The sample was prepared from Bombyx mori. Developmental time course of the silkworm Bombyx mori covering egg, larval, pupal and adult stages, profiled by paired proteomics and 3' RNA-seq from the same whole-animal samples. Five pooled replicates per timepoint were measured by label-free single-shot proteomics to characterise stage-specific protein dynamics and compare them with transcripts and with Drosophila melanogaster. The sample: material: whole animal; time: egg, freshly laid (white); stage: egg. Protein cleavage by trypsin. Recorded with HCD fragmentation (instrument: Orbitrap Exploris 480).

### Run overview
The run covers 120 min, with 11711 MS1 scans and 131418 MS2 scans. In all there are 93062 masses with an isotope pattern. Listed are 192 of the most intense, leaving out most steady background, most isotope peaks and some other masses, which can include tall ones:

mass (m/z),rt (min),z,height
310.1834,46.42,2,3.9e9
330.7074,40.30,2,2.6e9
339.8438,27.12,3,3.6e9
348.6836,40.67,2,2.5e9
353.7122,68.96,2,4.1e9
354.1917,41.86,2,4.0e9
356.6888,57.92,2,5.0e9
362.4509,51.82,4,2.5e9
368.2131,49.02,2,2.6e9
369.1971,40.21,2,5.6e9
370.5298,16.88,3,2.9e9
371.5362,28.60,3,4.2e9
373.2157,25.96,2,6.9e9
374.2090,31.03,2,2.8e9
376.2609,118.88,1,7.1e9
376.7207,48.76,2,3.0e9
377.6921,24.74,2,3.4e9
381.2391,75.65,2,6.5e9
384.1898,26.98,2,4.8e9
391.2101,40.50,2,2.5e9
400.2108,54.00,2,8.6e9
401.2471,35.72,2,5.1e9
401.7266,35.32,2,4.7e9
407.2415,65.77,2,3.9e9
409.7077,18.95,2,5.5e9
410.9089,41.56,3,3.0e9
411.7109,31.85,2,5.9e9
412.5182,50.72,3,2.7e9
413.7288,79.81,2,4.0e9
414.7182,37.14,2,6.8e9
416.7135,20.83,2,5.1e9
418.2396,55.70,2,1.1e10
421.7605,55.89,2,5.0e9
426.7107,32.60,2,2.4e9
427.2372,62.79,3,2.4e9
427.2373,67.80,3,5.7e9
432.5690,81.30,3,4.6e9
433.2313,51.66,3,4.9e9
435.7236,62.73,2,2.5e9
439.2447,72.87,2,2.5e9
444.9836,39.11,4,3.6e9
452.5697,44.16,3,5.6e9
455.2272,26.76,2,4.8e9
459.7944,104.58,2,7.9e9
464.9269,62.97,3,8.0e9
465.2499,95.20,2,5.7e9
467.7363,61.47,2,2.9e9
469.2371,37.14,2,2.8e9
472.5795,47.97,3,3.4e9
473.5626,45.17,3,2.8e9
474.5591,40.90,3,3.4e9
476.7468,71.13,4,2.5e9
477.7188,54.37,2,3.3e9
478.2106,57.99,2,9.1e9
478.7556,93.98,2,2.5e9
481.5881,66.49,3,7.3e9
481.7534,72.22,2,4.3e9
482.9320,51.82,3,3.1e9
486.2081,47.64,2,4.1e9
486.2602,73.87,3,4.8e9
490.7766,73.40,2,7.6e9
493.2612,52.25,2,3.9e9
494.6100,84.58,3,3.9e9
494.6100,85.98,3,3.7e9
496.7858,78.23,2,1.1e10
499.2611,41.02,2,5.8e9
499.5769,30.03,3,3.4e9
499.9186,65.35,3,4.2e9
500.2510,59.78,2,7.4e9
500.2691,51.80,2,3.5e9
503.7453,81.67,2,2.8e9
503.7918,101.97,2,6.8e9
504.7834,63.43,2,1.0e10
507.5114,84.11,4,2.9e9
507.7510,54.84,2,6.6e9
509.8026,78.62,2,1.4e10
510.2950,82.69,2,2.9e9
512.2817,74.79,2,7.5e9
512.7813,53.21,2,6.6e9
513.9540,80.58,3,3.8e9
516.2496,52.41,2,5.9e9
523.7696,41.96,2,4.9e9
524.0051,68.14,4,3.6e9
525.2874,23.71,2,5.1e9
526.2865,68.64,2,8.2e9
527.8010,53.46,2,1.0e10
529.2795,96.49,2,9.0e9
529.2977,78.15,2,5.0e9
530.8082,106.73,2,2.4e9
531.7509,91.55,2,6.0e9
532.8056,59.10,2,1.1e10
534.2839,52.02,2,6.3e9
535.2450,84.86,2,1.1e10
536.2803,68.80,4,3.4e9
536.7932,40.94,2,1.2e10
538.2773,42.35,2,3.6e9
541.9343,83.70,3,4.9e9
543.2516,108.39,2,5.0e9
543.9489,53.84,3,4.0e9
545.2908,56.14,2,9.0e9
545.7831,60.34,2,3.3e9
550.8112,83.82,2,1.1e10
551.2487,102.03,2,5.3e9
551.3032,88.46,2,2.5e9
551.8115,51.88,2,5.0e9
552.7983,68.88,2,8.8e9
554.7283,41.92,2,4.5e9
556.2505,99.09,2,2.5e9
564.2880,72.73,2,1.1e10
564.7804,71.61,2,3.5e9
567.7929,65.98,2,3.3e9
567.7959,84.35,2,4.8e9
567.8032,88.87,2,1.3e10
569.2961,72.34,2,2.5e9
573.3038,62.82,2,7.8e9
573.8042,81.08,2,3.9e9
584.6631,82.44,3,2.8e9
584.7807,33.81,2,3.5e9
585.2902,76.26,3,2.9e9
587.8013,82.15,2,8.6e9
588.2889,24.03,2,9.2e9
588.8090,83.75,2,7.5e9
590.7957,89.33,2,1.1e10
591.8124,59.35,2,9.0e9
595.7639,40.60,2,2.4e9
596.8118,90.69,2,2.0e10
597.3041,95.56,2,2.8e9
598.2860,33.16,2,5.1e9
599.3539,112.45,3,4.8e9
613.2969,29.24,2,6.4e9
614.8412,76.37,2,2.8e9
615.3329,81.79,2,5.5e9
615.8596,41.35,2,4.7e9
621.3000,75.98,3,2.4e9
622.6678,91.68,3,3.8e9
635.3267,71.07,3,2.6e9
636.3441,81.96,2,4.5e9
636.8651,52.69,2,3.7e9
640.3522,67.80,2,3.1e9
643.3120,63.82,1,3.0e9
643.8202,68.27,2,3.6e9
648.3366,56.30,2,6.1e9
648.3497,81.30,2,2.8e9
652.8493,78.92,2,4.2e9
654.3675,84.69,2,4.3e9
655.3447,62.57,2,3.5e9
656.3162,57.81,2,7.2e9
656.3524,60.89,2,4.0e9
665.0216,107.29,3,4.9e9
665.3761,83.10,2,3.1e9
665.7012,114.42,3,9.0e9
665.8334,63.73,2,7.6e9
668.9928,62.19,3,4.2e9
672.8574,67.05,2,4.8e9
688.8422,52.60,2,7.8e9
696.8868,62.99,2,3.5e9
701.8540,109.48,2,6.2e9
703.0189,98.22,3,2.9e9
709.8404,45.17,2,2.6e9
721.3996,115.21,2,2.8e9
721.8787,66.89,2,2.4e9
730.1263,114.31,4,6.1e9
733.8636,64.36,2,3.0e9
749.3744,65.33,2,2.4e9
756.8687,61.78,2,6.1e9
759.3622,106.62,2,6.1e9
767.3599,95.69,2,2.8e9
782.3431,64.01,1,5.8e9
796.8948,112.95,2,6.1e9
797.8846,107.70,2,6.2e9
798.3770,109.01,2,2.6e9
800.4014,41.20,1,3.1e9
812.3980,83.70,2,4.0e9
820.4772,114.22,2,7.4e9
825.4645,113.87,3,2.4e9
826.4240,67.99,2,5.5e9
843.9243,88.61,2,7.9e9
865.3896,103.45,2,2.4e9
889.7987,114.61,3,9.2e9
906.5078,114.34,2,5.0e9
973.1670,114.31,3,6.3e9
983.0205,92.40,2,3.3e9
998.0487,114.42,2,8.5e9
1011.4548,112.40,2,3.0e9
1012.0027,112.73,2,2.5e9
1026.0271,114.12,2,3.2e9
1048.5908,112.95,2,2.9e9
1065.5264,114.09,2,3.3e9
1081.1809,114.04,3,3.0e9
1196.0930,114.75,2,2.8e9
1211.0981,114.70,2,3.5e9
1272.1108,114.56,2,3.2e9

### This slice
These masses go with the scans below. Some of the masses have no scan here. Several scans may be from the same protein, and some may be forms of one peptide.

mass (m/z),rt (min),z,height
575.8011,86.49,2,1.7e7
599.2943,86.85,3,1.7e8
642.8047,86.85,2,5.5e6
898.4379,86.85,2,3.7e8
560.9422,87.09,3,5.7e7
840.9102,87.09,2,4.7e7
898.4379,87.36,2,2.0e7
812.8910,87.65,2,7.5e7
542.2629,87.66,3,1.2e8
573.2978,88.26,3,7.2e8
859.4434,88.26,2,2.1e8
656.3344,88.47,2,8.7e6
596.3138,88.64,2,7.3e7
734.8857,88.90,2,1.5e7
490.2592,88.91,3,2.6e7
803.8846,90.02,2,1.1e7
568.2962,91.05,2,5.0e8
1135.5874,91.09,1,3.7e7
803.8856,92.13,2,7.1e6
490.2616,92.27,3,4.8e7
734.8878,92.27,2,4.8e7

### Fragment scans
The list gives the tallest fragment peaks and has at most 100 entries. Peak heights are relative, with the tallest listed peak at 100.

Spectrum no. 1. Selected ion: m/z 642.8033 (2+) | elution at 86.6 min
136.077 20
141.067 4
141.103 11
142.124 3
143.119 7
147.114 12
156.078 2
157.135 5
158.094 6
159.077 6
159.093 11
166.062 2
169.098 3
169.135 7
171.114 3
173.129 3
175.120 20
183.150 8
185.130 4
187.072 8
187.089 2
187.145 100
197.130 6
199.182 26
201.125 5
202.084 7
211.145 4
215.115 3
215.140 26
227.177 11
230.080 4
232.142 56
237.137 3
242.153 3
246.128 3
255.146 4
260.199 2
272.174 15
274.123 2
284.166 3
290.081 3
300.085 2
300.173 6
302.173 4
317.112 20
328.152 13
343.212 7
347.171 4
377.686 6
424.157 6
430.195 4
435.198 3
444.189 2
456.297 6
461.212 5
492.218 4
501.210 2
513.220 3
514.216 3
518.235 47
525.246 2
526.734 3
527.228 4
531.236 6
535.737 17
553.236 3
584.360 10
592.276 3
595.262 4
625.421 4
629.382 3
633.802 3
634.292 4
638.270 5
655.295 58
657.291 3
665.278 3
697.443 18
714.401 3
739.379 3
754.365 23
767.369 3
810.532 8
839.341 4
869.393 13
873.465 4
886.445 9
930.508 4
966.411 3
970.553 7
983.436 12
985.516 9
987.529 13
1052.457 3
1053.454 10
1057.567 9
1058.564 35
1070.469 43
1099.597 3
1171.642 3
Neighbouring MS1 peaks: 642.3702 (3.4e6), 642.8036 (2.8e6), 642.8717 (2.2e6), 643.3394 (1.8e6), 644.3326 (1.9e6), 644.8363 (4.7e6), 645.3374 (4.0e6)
Ions assigned:
y1+ +R: 175.120
y2+ +G: 232.142
y3+ +D: 347.171
y4+ +N: 461.212
y5+ +G: 518.235
y6+ +H: 655.295
y6++: 328.152
y7+ +V: 754.365
y7++: 377.686
y8+ +D: 869.393
y8++: 435.198
y9+ +N: 983.436
y9++: 492.218
y10+ +S: 1070.469
y10++: 535.737
y11++ +L: 592.276
b2+ +TL: 215.140
b3+ +S: 302.173
b7+: 767.369
y1-NH3+: 158.094
y2-NH3+: 215.115
y4-NH3+: 444.189
y5-NH3+: 501.210
y6-NH3+: 638.270
y9-NH3+: 966.411
y10-H2O+: 1052.457
y10-H2O++: 526.734
b2-H2O+: 197.130
b3-H2O+: 284.166
b5-NH3+: 514.216
a2+: 187.145
a7+: 739.379
p-H2O++: 633.802
p-NH3++: 634.292
internal LS-CO: 173.129
internal LS: 201.125
internal SN: 202.084
internal ND: 230.080
internal VH: 237.137
internal SND: 317.112
internal HGND: 424.157
internal LSND: 430.195
Call: TLSNDVHGNDGR
Confidence: very high, 99%
Source protein: a variant or close relative of Low molecular mass lipoprotein 3 (LP3, Q00802)

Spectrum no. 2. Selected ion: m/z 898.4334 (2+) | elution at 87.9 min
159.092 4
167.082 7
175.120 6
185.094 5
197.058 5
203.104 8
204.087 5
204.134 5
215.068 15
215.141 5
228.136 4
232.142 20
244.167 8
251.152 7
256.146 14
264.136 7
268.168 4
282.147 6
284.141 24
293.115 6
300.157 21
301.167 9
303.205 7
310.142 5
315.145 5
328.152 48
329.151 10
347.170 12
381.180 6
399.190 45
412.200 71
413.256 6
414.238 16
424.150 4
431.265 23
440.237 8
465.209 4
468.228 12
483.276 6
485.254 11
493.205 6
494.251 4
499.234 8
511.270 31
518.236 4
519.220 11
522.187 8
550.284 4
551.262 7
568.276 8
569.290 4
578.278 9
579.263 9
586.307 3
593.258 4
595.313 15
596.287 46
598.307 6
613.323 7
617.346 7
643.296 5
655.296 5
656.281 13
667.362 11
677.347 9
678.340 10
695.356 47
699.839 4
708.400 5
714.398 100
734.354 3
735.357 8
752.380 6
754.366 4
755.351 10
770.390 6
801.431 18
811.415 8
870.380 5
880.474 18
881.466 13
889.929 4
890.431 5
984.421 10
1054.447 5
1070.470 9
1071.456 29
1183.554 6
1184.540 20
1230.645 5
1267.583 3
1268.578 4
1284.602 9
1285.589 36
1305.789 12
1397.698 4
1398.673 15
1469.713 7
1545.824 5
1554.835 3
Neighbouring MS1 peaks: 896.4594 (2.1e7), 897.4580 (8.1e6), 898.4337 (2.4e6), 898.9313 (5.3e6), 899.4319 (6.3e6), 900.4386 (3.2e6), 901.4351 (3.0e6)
Against scan 1, the neutral mass is about 511.26 Da heavier. Recurring here: scan 1's y1+, y2+, y3+, y5+, y6+, y7+ and y10+.
Ions assigned:
y1+ +R: 175.120
y2+ +G: 232.142
y3+ +D: 347.170
y5+ +GN: 518.236
y6+ +H: 655.296
y7+ +V: 754.366
y10+ +SND: 1070.470
y11+ +L: 1183.554
y12+ +T: 1284.602
y13+ +L: 1397.698
b2+ +(+42.01)-DG: 215.068
b3+ +L: 328.152
b4+ +A: 399.190
b6+ +LT: 613.323
y12-NH3+: 1267.583
b2-H2O+: 197.058
b3-H2O+: 310.142
b4-H2O+: 381.180
b6-H2O+: 595.313
b7-H2O+: 708.400
a3+: 300.157
p-NH3++: 889.929
internal NDV: 329.151
p-NH3++ isotope: 890.431
y12-NH3+ isotope: 1268.578
Call: (+42.01)-DGLALTLSNDVHGNDGR
Confidence: moderate, 65%
Alternative assignments: none of these (very low, 35%)
Source protein: a variant or close relative of Low molecular mass lipoprotein 3 (LP3, Q00802), if the peptide is right

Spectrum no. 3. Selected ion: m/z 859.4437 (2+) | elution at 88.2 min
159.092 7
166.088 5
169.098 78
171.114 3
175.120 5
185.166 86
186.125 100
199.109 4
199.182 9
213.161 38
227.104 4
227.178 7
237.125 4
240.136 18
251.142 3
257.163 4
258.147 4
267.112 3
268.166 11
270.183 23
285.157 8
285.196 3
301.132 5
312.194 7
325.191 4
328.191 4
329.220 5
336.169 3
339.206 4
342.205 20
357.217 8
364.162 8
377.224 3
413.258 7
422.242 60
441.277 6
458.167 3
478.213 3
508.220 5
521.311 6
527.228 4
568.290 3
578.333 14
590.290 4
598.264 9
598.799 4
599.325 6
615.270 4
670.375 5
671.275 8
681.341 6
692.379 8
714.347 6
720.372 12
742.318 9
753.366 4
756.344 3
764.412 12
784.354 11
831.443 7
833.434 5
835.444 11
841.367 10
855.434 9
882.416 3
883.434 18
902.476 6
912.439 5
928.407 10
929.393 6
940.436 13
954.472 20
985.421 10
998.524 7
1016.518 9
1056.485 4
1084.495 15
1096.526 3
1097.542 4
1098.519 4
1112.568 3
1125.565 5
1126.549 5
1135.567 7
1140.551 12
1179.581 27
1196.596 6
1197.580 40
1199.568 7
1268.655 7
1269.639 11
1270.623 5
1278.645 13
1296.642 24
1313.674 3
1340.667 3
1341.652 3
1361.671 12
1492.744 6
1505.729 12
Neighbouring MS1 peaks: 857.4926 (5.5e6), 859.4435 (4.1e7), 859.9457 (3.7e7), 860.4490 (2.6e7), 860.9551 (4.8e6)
Ions assigned:
y1+ +F: 166.088
y2+ +A: 237.125
y3+ +K(+57.02): 422.242
y4+ +V: 521.311
y5+ +G: 578.333
y6+ +W: 764.412
y7+ +A: 835.444
y8+ +Y: 998.524
y9+ +H: 1135.567
y9++: 568.290
y11+ +PE: 1361.671
y11++: 681.341
y13+ +GS: 1505.729
y13++: 753.366
b2+ +VI: 213.161
b3+ +G: 270.183
b4+ +S: 357.217
b7+ +PEH: 720.372
b8+ +Y: 883.434
b9+ +A: 954.472
b10+ +W: 1140.551
b11+ +G: 1197.580
b12+ +V: 1296.642
b4-H2O+: 339.206
b11-H2O++: 590.290
b12-H2O+: 1278.645
a2+: 185.166
a4+: 329.220
a7+: 692.379
a12+: 1268.655
internal IG: 171.114
internal PE-CO: 199.109
internal PE: 227.104
internal IGS-H2O: 240.136
internal K(+57.02)A: 257.163
internal IGS: 258.147
internal EH: 267.112
internal VK(+57.02): 285.196
internal HY: 301.132
internal PEH: 364.162
internal YAWG: 478.213
internal PEHY: 527.228
internal PEHYA: 598.264
Imm-W: 159.092
Call: VIGSPEHYAWGVK(+57.02)AF
Confidence: high, 90%
Source protein: a variant or close relative of Low molecular mass lipoprotein 3 (LP3, Q00802)

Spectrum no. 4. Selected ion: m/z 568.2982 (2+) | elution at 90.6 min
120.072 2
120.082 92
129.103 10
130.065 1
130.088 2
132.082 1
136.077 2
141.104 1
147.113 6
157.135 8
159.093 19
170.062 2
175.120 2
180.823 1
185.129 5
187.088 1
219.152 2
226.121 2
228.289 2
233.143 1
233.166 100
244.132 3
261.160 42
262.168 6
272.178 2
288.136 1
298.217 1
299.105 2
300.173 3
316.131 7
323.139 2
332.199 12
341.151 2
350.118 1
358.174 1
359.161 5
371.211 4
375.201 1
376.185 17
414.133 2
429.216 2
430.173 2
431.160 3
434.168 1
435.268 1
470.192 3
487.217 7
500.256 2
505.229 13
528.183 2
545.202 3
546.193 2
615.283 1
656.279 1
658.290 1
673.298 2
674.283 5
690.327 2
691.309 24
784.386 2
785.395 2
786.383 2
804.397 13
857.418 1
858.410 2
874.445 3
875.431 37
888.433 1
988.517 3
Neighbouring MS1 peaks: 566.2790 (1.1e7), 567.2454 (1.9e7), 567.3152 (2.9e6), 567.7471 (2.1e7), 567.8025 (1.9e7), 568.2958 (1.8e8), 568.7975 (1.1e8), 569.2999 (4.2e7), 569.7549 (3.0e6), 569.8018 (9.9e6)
Ions assigned:
y1+ +K: 147.113
y3+ +NN(+0.98): 376.185
y4+ +E: 505.229
y5+ +W: 691.309
y6+ +L: 804.397
y7+ +A: 875.431
y8+ +I: 988.517
b2+ +FI: 261.160
b3+ +A: 332.199
b7+: 874.445
y1-H2O+: 129.103
y1-NH3+: 130.088
y2-H2O+: 244.132
y3-H2O+: 358.174
y3-NH3+: 359.161
y4-H2O+: 487.217
y5-H2O+: 673.298
y5-NH3+: 674.283
y6-H2O+: 786.383
y7-NH3+: 858.410
y7-H2O++: 429.216
b7-NH3+: 857.418
a2+: 233.166
internal IA-CO: 157.135
internal IA: 185.129
internal LW-CO: 272.178
internal WE-CO: 288.136
internal IAL: 298.217
internal LW: 300.173
internal WE: 316.131
internal ALW: 371.211
internal WEN: 430.173
internal ALWE: 500.256
internal WENN(+0.98): 545.202
Imm-F: 120.082
Imm-W: 159.093
Call: FIALWENN(+0.98)K
Confidence: high, 95%
Source protein: a variant or close relative of Low molecular mass lipoprotein 3 (LP3, Q00802)

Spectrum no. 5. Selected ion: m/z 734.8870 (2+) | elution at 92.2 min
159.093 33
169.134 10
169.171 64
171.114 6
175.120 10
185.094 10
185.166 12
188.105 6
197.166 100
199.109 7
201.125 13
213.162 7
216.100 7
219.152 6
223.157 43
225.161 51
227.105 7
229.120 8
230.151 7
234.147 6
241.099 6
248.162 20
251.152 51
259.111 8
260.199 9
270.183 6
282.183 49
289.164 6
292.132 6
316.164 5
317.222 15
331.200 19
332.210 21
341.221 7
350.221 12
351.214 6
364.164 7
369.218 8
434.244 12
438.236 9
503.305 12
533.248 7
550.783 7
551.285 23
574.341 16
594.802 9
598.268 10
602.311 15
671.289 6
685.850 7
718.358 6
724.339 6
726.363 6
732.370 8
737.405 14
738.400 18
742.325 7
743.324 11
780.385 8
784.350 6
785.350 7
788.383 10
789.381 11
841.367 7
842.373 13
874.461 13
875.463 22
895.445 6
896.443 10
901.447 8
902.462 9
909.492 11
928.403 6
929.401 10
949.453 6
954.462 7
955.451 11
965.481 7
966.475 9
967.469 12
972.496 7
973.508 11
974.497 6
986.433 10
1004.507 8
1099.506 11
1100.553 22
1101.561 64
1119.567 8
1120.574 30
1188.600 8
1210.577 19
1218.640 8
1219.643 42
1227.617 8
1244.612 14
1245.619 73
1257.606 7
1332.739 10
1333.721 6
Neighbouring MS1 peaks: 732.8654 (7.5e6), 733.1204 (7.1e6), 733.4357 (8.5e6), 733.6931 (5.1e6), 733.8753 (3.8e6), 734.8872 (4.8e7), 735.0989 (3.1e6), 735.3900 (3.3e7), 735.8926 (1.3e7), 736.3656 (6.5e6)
Ions assigned:
y2+ +IK: 260.199
y3+ +G: 317.222
y4+ +W: 503.305
y5+ +A: 574.341
y6+ +Y: 737.405
y7+ +H: 874.461
y9+ +PE: 1100.553
y9++: 550.783
y11+ +GS: 1244.612
b2+ +(+26.02)-VV: 225.161
b3+ +G: 282.183
b4+ +S: 369.218
b7+ +PEH: 732.370
b8+ +Y: 895.445
b9+ +A: 966.475
a2+: 197.166
a4+: 341.221
p-NH3++: 726.363
internal PEH: 364.164
internal PEHYA: 598.268
internal PEHYAW: 784.350
Imm-W: 159.093
Call: (+26.02)-VVGSPEHYAWGIK
Confidence: high, 85%
Alternative assignments: none of these (very low, 15%)
Source protein: a variant or close relative of Low molecular mass lipoprotein 3 (LP3, Q00802)

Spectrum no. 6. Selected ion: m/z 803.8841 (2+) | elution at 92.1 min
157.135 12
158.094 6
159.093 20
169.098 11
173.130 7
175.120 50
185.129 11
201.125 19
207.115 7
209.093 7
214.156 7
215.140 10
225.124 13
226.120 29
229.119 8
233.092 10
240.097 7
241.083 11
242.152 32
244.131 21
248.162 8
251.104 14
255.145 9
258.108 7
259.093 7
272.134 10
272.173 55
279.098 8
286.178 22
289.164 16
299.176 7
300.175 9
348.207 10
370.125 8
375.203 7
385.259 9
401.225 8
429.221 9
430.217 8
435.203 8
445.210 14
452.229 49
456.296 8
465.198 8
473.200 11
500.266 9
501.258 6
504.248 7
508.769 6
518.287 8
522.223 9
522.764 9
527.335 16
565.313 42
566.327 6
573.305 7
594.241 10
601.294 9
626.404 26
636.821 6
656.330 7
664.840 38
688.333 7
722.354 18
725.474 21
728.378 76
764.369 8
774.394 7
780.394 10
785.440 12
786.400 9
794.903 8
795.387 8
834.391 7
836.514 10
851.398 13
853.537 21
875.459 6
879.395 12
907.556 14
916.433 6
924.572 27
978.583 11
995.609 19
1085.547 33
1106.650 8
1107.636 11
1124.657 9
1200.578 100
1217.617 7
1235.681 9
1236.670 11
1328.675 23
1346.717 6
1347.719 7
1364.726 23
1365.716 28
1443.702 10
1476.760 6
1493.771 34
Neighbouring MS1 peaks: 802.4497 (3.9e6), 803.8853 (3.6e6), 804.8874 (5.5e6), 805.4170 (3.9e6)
Ions assigned:
y1+ +R: 175.120
y2+ +N: 289.164
y3+ +Y: 452.229
y4+ +I: 565.313
y5+ +Y: 728.378
y8+ +N(-17.03)LF: 1085.547
y9+ +D: 1200.578
y10+ +K: 1328.675
y10++: 664.840
y11+ +D: 1443.702
y11++: 722.354
b2+ +YD: 279.098
b4+ +KD: 522.223
b7+ +N(-17.03)LF: 879.395
y1-NH3+: 158.094
y2-NH3+: 272.134
y3-NH3+: 435.203
y10-NH3++: 656.330
a2+: 251.104
a7+: 851.398
Call: YDKDN(-17.03)LFYIYNR
Confidence: moderate, 75%
Alternative assignments: none of these (very low, 25%)
Source protein: a variant or close relative of Low molecular mass lipoprotein 3 (LP3, Q00802), if the peptide is right

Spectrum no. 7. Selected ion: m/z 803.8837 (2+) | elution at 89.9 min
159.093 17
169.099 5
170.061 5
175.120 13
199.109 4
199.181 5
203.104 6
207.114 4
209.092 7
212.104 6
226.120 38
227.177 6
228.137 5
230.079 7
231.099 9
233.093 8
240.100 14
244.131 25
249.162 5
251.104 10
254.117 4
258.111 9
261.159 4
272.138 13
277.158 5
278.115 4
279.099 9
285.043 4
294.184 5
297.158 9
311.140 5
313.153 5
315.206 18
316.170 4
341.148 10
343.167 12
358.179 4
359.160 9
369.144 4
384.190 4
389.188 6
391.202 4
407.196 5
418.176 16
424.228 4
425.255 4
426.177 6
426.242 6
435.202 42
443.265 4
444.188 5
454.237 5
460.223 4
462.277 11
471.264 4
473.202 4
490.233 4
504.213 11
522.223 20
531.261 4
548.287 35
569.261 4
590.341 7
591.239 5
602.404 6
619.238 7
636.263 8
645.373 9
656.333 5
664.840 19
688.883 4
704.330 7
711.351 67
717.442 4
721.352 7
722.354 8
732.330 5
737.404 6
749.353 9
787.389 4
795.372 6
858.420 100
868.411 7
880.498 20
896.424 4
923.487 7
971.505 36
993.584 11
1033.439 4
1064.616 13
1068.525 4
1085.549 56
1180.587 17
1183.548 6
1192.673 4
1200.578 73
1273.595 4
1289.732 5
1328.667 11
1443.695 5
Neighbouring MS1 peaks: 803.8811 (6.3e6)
Ions assigned:
y1+ +R: 175.120
y2+ +N(-17.03): 272.138
y3+ +Y: 435.202
y4+ +I: 548.287
y5+ +Y: 711.351
y6+ +F: 858.420
y7+ +L: 971.505
y8+ +N: 1085.549
y9+ +D: 1200.578
y10+ +K: 1328.667
y10++: 664.840
y11+ +D: 1443.695
y11++: 722.354
b2+ +YD: 279.099
b3+ +K: 407.196
b4+ +D: 522.223
b5+ +N: 636.263
b6+ +L: 749.353
b7+ +F: 896.424
y3-NH3+: 418.176
y4-NH3+: 531.261
y8-NH3+: 1068.525
y9-NH3+: 1183.548
b3-H2O+: 389.188
b4-H2O+: 504.213
b5-NH3+: 619.238
b6-NH3+: 732.330
a2+: 251.104
a6+: 721.352
p-NH3++: 795.372
internal NL: 228.137
internal DN: 230.079
internal DK: 244.131
internal YI-CO: 249.162
internal LF: 261.159
internal YI: 277.158
internal FY: 311.140
internal DKD: 359.160
internal LFY: 424.228
internal DKDN: 473.202
internal DNLF: 490.233
Call: YDKDNLFYIYN(-17.03)R
Confidence: moderate, 75%
Alternative assignments: none of these (very low, 25%)
Source protein: a variant or close relative of Low molecular mass lipoprotein 3 (LP3, Q00802), if the peptide is right

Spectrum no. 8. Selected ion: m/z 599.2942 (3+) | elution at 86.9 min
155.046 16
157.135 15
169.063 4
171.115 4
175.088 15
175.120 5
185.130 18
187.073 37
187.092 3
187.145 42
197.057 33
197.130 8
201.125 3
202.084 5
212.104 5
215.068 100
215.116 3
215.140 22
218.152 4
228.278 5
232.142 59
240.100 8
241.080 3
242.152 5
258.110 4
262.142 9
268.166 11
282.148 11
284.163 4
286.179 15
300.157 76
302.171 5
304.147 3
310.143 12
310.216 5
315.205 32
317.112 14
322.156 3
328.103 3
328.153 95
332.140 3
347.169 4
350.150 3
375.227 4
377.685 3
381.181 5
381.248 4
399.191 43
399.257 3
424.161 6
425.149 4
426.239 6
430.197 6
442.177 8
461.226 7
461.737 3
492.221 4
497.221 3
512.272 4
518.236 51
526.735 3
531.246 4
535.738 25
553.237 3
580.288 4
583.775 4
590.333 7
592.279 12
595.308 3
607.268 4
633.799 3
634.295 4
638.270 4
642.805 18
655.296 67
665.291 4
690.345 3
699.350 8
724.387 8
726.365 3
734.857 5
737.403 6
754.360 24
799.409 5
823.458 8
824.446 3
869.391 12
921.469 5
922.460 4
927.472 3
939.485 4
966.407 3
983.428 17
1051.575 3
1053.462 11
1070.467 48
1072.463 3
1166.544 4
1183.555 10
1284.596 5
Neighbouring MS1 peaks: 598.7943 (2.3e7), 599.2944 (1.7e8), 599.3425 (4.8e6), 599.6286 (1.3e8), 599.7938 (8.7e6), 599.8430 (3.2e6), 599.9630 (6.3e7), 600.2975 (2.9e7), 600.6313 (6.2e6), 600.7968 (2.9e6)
Relative to scan 1, the neutral mass is about 511.27 Da heavier. The two peak together, so the shorter may have broken off the longer in the ion source. Recurring here: that scan's y7+, y7++, y8+, y9+, y9++, y10+, y10++ and y11++.
Ions assigned:
y1+ +R: 175.120
y2+ +G: 232.142
y3+ +D: 347.169
y5+ +GN: 518.236
y6+ +H: 655.296
y7+ +V: 754.360
y7++: 377.685
y8+ +D: 869.391
y9+ +N: 983.428
y9++: 492.221
y10+ +S: 1070.467
y10++: 535.738
y11+ +L: 1183.555
y11++: 592.279
y12+ +T: 1284.596
y12++: 642.805
y13++ +L: 699.350
y14++ +A: 734.857
b2+ +(+42.01)-DG: 215.068
b3+ +L: 328.153
b4+ +A: 399.191
b5+ +L: 512.272
b9+: 927.472
y2-NH3+: 215.116
y6-NH3+: 638.270
y9-NH3+: 966.407
y10-H2O++: 526.735
y11-NH3++: 583.775
y12-H2O++: 633.799
y12-NH3++: 634.295
y13-H2O++: 690.345
b2-H2O+: 197.057
b3-H2O+: 310.143
b4-H2O+: 381.181
b6-H2O+: 595.308
a2+: 187.073
a3+: 300.157
internal LA-CO: 157.135
internal GL: 171.115
internal LA: 185.130
internal LT-CO: 187.145
internal LT-H2O: 197.130
internal LS: 201.125
internal SN: 202.084
internal LT: 215.140
internal GLA: 242.152
internal ALT-H2O: 268.166
internal TLS-H2O: 284.163
internal ALT: 286.179
internal TLS: 302.171
internal SND: 317.112
internal HGND: 424.161
internal LSND: 430.197
Call: (+42.01)-DGLALTLSNDVHGNDGR
Confidence: high, 85%
Alternative assignments: none of these (very low, 15%)
Source protein: a variant or close relative of Low molecular mass lipoprotein 3 (LP3, Q00802)

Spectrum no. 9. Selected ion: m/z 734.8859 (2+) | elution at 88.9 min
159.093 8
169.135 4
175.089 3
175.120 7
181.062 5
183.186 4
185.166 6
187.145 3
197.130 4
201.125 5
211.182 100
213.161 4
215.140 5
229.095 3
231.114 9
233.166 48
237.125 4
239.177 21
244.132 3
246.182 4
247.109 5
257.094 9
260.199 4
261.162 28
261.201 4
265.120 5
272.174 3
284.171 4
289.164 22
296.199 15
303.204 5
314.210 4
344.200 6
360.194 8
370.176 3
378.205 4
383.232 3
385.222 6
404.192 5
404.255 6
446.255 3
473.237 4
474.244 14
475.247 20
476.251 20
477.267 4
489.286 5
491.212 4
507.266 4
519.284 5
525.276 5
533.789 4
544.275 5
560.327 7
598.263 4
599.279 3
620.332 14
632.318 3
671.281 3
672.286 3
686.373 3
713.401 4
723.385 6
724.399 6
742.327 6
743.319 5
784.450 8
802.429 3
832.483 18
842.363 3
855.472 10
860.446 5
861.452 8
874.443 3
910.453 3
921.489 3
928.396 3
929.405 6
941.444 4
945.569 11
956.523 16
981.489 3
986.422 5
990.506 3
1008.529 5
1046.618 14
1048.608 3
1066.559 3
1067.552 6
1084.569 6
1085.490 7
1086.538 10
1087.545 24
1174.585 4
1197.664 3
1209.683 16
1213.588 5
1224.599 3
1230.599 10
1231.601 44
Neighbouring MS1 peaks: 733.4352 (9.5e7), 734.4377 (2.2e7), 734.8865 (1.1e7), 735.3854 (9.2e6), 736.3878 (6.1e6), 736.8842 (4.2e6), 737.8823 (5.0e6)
Ions assigned:
y2+ +VK: 246.182
y3+ +G: 303.204
y4+ +W: 489.286
y5+ +A: 560.327
y6+ +Y: 723.385
y7+ +H: 860.446
y9+ +PE: 1086.538
y11+ +GS: 1230.599
b2+ +(+26.02)-VI: 239.177
b3+ +G: 296.199
b4+ +S: 383.232
a2+: 211.182
internal PEHYA: 598.263
Imm-W: 159.093
Call: (+26.02)-VIGSPEHYAWGVK
Confidence: moderate, 75%
Alternative assignments: none of these (very low, 25%)
Source protein: a variant or close relative of Low molecular mass lipoprotein 3 (LP3, Q00802), if the peptide is right

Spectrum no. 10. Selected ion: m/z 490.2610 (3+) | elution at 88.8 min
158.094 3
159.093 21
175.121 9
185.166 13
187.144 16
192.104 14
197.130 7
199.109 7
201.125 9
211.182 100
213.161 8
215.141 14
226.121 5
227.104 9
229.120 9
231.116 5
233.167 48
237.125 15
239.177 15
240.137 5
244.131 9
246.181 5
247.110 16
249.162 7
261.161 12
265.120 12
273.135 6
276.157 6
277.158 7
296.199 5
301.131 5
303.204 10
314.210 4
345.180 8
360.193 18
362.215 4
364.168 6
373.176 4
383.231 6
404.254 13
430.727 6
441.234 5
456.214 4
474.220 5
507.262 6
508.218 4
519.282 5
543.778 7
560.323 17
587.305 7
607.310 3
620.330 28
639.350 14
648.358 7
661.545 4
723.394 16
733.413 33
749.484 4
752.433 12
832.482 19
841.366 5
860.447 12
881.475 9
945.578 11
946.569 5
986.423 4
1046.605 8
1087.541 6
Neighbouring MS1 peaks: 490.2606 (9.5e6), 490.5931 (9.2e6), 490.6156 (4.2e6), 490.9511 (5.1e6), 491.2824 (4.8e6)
Ions assigned:
y2+ +VK: 246.181
y3+ +G: 303.204
y5+ +AW: 560.323
y6+ +Y: 723.394
y7+ +H: 860.447
y7++: 430.727
y9++ +PE: 543.778
b2+ +(+26.02)-VI: 239.177
b3+ +G: 296.199
b4+ +S: 383.231
a2+: 211.182
Imm-W: 159.093
Call: (+26.02)-VIGSPEHYAWGVK
Confidence: moderate, 80%
Alternative assignments: none of these (very low, 20%)
Source protein: a variant or close relative of Low molecular mass lipoprotein 3 (LP3, Q00802), if the peptide is right

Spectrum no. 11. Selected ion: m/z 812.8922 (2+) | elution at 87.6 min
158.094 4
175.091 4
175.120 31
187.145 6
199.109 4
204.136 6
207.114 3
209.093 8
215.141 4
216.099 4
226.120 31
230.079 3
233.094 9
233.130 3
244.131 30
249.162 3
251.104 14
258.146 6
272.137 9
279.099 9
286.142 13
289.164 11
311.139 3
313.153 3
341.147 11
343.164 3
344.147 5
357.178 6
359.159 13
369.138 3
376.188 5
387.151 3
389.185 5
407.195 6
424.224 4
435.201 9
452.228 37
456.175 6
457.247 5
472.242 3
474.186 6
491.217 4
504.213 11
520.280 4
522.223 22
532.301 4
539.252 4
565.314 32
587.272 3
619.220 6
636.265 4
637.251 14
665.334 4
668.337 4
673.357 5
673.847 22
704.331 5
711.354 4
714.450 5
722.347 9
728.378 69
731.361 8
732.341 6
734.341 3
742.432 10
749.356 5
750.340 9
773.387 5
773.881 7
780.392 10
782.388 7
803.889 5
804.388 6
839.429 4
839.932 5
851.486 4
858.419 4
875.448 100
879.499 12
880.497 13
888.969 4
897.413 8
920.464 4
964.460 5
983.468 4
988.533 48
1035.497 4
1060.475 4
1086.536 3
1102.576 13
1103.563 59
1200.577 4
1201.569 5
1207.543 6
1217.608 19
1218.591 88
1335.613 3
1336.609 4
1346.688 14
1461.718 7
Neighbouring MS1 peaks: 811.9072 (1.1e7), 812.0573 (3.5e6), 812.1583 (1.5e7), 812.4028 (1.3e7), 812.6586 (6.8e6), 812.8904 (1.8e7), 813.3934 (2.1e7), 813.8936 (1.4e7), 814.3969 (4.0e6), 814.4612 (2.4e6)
Ions assigned:
y1+ +R: 175.120
y2+ +N: 289.164
y3+ +Y: 452.228
y4+ +I: 565.314
y5+ +Y: 728.378
y6+ +F: 875.448
y7+ +L: 988.533
y8+ +N(+0.98): 1103.563
y9+ +D: 1218.591
y10+ +K: 1346.688
y10++: 673.847
y11+ +D: 1461.718
y11++: 731.361
b2+ +YD: 279.099
b3+ +K: 407.195
b4+ +D: 522.223
b5+ +N(+0.98): 637.251
b6+ +L: 750.340
b7+ +F: 897.413
b8+ +Y: 1060.475
b10+ +IY: 1336.609
y1-NH3+: 158.094
y2-NH3+: 272.137
y3-NH3+: 435.201
y5-NH3+: 711.354
y6-NH3+: 858.419
y8-NH3+: 1086.536
y9-H2O+: 1200.577
y9-NH3+: 1201.569
y10-NH3++: 665.334
y11-H2O++: 722.347
b3-H2O+: 389.185
b4-H2O+: 504.213
a2+: 251.104
p-H2O++: 803.889
p-NH3++: 804.388
internal DK: 244.131
internal FY: 311.139
internal DN(+0.98)L: 344.147
internal DKD: 359.159
internal N(+0.98)LF: 376.188
internal LFY: 424.224
internal KDN(+0.98)L: 472.242
internal DKDN(+0.98): 474.186
internal DN(+0.98)LF: 491.217
internal N(+0.98)LFY: 539.252
Call: YDKDN(+0.98)LFYIYNR
Confidence: very high, 99%
Source protein: a variant or close relative of Low molecular mass lipoprotein 3 (LP3, Q00802)

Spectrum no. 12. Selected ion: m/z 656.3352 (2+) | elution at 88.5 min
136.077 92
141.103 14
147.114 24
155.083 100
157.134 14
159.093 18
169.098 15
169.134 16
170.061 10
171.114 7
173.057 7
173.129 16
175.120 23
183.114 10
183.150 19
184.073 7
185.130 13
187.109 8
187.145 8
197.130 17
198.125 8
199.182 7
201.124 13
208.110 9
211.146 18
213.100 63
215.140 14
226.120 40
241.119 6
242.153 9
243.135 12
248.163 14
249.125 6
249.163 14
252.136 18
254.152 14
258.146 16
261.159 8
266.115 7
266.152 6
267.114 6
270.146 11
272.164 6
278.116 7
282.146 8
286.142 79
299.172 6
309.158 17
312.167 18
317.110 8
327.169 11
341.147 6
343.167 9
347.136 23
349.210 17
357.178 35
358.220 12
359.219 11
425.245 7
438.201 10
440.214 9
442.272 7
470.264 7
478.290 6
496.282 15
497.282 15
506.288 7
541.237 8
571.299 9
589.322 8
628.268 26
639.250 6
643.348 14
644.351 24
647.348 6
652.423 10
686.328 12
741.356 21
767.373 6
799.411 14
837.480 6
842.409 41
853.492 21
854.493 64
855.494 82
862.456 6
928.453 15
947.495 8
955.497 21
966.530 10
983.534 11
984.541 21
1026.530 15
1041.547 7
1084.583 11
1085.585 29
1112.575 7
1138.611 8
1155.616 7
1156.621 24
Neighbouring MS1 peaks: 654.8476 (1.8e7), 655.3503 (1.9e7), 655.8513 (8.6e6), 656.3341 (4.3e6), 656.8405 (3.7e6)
Ions assigned:
y2+ +HG: 213.100
y3+ +V: 312.167
y5+ +ND: 541.237
y6+ +S: 628.268
y7+ +L: 741.356
y8+ +T: 842.409
y9+ +L: 955.497
y10+ +A: 1026.530
b2+ +DG: 173.057
b3+ +L: 286.142
b4+ +A: 357.178
b5+ +L: 470.264
b6+ +T: 571.299
a3+: 258.146
a5+: 442.272
internal GLA: 242.153
internal SND: 317.110
Call: DGLALTLSNDVHG
Confidence: very high, 99%
Source protein: a variant or close relative of Low molecular mass lipoprotein 3 (LP3, Q00802)

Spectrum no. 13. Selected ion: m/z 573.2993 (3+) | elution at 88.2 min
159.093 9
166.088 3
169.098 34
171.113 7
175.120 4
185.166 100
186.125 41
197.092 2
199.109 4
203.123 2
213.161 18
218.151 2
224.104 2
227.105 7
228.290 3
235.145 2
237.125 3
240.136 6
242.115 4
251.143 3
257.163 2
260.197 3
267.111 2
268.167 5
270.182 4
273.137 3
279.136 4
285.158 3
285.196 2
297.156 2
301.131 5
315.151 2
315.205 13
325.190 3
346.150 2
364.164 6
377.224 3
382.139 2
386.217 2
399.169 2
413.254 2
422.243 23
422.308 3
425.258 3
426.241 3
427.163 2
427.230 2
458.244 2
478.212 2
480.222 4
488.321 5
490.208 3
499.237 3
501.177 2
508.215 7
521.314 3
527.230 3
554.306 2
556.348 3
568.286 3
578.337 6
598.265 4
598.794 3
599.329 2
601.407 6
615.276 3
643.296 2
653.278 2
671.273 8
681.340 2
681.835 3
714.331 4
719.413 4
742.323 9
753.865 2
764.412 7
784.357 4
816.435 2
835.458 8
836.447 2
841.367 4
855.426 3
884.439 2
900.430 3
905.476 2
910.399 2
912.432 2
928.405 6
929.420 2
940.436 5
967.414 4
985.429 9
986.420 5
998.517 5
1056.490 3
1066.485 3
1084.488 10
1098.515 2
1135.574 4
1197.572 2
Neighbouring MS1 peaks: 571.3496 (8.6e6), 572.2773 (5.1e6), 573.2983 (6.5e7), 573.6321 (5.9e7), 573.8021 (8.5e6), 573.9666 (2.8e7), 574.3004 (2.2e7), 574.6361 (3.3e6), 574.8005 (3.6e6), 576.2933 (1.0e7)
The same neutral mass as scan 3, at another charge and at about the same time. Shared peaks include that scan's y4+, y5+, y6+, y7+, y8+, y9+, y9++ and y11++.
Ions assigned:
y1+ +F: 166.088
y2+ +A: 237.125
y3+ +K(+57.02): 422.243
y4+ +V: 521.314
y5+ +G: 578.337
y6+ +W: 764.412
y7+ +A: 835.458
y8+ +Y: 998.517
y9+ +H: 1135.574
y9++: 568.286
y11++ +PE: 681.340
b2+ +VI: 213.161
b3+ +G: 270.182
b11+: 1197.572
a2+: 185.166
internal GSP-H2O: 224.104
internal GSP: 242.115
internal PEH: 364.164
internal GVK(+57.02)A: 413.254
internal YAWG: 478.212
internal PEHY: 527.230
internal PEHYA: 598.265
Imm-W: 159.093
y11++ isotope: 681.835
Call: VIGSPEHYAWGVK(+57.02)AF
Confidence: high, 90%
Source protein: a variant or close relative of Low molecular mass lipoprotein 3 (LP3, Q00802)

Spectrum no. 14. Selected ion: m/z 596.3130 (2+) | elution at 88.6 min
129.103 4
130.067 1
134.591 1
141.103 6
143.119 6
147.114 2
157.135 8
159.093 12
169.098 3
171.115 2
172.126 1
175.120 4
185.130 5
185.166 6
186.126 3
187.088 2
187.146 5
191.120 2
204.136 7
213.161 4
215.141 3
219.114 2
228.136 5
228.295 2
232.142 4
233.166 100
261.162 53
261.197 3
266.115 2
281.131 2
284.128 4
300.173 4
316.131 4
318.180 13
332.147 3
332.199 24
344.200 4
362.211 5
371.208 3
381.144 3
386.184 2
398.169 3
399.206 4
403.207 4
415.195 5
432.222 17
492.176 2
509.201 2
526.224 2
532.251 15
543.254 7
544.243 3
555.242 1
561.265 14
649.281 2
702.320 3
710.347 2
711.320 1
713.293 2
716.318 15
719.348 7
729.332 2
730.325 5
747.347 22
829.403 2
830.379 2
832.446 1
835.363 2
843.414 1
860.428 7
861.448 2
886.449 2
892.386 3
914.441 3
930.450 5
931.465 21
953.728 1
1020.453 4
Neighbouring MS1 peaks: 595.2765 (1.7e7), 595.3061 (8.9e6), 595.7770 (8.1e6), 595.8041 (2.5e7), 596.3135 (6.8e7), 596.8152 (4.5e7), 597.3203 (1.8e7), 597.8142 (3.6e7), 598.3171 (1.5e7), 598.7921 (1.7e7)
Ions assigned: none
Call: no confident match

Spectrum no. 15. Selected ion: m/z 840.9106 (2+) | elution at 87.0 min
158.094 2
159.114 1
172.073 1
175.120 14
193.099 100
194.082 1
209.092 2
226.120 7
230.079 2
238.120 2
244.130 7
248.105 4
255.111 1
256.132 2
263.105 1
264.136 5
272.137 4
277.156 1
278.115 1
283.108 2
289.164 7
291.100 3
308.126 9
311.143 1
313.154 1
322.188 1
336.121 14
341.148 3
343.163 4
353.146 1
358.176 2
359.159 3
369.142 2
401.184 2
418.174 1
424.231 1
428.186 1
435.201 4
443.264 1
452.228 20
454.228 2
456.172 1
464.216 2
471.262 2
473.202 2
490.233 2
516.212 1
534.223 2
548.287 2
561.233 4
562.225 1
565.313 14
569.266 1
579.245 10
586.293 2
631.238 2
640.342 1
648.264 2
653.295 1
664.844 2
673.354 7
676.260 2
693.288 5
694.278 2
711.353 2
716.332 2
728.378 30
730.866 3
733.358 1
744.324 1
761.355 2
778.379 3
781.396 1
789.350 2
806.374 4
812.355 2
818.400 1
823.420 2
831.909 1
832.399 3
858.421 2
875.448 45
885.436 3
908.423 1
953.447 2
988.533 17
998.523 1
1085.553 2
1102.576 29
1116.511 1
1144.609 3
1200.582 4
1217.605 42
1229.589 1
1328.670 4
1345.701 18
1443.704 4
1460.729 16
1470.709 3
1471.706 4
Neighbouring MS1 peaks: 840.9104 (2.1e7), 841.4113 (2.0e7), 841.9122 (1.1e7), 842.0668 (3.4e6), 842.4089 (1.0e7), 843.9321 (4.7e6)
Relative to scan 11, the neutral mass is about 56.04 Da heavier. The peaks in common include that scan's y1+, y2+, y3+, y4+, y5+, y6+ and y7+. Moved by the same mass: that scan's b5+ to 693.288, b6+ to 806.374, b7+ to 953.447, b8+ to 1116.511.
Ions assigned:
y1+ +R: 175.120
y2+ +N: 289.164
y3+ +Y: 452.228
y4+ +I: 565.313
y5+ +Y: 728.378
y6+ +F: 875.448
y7+ +L: 988.533
y8+ +N: 1102.576
y9+ +D: 1217.605
y10+ +K: 1345.701
y10++: 673.354
y11+ +D: 1460.729
y11++: 730.866
b2+ +(+57.02)-YD: 336.121
b3+ +K: 464.216
b4+ +D: 579.245
b5+ +N: 693.288
b6+ +L: 806.374
b7+ +F: 953.447
b8+ +Y: 1116.511
b9+ +I: 1229.589
y1-NH3+: 158.094
y2-NH3+: 272.137
y3-NH3+: 435.201
y4-NH3+: 548.287
y5-NH3+: 711.353
y6-NH3+: 858.421
y8-NH3+: 1085.553
y9-NH3+: 1200.582
y10-NH3+: 1328.670
y10-NH3++: 664.844
y11-NH3+: 1443.704
b4-H2O+: 561.233
b5-NH3+: 676.260
b6-NH3+: 789.350
a1+: 193.099
a2+: 308.126
a6+: 778.379
p-H2O++: 831.909
p-NH3++: 832.399
internal DN: 230.079
internal DK: 244.130
internal YI: 277.156
internal YN: 278.115
internal FY: 311.143
internal DNL: 343.163
internal KDN: 358.176
internal DKD: 359.159
internal KDNL: 471.262
internal DKDN: 473.202
internal DNLF: 490.233
Call: (+57.02)-YDKDNLFYIYNR
Confidence: high, 85%
Alternative assignments: none of these (very low, 15%)
Source protein: a variant or close relative of Low molecular mass lipoprotein 3 (LP3, Q00802)

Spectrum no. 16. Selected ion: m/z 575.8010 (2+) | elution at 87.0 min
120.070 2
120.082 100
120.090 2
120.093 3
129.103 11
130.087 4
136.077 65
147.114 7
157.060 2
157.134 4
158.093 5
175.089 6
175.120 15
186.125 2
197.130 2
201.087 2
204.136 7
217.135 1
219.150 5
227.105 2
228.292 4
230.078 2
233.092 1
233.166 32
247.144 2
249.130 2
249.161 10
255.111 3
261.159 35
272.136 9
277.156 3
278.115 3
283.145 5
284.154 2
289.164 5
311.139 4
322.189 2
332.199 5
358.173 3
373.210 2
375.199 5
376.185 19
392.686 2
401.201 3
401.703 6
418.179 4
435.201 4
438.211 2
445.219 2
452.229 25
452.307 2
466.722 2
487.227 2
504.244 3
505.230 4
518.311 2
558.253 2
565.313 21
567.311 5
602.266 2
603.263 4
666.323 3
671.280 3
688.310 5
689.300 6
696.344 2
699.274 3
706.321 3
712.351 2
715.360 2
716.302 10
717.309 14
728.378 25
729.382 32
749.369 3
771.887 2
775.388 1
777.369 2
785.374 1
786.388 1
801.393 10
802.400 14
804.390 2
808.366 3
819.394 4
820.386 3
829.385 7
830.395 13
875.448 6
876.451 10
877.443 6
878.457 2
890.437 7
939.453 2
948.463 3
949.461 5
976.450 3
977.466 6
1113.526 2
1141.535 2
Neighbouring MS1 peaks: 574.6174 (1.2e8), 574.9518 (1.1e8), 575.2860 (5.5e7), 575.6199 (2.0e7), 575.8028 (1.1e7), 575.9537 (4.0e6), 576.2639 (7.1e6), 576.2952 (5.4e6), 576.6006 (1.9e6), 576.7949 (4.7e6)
Compared with scan 4, the neutral mass is about 15.01 Da heavier. The peaks in common include that scan's b2+, b3+ and y1+. Moved by the same mass: scan 4's y5+ to 706.321, y6+ to 819.394.
Ions assigned:
y1+ +K: 147.114
y3+ +NN: 375.199
y4+ +E: 504.244
y5+ +W(+15.99): 706.321
y6+ +L: 819.394
b2+ +FI: 261.159
b3+ +A: 332.199
b7+: 890.437
y1-H2O+: 129.103
y1-NH3+: 130.087
y3-NH3+: 358.173
y5-H2O+: 688.310
y5-NH3+: 689.300
y6-H2O+: 801.393
y6-H2O++: 401.201
a2+: 233.166
Imm-F: 120.082
Call: FIALW(+15.99)ENNK
Confidence: high, 90%
Source protein: a variant or close relative of Low molecular mass lipoprotein 3 (LP3, Q00802)

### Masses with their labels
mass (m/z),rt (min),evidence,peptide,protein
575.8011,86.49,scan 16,FIALW(+15.99)ENNK,a variant or close relative of LP3
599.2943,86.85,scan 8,(+42.01)-DGLALTLSNDVHGNDGR,a variant or close relative of LP3
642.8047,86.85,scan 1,TLSNDVHGNDGR,a variant or close relative of LP3
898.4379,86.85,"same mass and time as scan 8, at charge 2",(+42.01)-DGLALTLSNDVHGNDGR,a variant or close relative of LP3
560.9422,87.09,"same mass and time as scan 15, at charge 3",(+57.02)-YDKDNLFYIYNR,a variant or close relative of LP3
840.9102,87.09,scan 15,(+57.02)-YDKDNLFYIYNR,a variant or close relative of LP3
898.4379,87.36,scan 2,(+42.01)-DGLALTLSNDVHGNDGR (uncertain),"a variant or close relative of LP3, if the peptide is right"
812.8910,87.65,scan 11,YDKDN(+0.98)LFYIYNR,a variant or close relative of LP3
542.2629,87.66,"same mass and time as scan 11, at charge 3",YDKDN(+0.98)LFYIYNR,a variant or close relative of LP3
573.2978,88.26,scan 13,VIGSPEHYAWGVK(+57.02)AF,a variant or close relative of LP3
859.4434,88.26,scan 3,VIGSPEHYAWGVK(+57.02)AF,a variant or close relative of LP3
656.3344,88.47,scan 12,DGLALTLSNDVHG,a variant or close relative of LP3
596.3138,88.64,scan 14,unknown,-
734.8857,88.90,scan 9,(+26.02)-VIGSPEHYAWGVK (uncertain),"a variant or close relative of LP3, if the peptide is right"
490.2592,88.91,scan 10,(+26.02)-VIGSPEHYAWGVK (uncertain),"a variant or close relative of LP3, if the peptide is right"
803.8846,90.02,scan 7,YDKDNLFYIYN(-17.03)R (uncertain),"a variant or close relative of LP3, if the peptide is right"
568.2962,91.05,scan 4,FIALWENN(+0.98)K,a variant or close relative of LP3
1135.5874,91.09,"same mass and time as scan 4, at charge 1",FIALWENN(+0.98)K,a variant or close relative of LP3
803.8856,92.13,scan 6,YDKDN(-17.03)LFYIYNR (uncertain),"a variant or close relative of LP3, if the peptide is right"
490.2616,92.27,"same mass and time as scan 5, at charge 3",(+26.02)-VVGSPEHYAWGIK,a variant or close relative of LP3
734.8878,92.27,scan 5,(+26.02)-VVGSPEHYAWGIK,a variant or close relative of LP3

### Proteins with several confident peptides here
- Scans 1, 3, 4, 5, 8, 11, 12, 13, 15 and 16: 7 peptides of Low molecular mass lipoprotein 3 (LP3, Q00802) or of its close relatives. Scans 2, 6, 7, 9 and 10 may belong here too.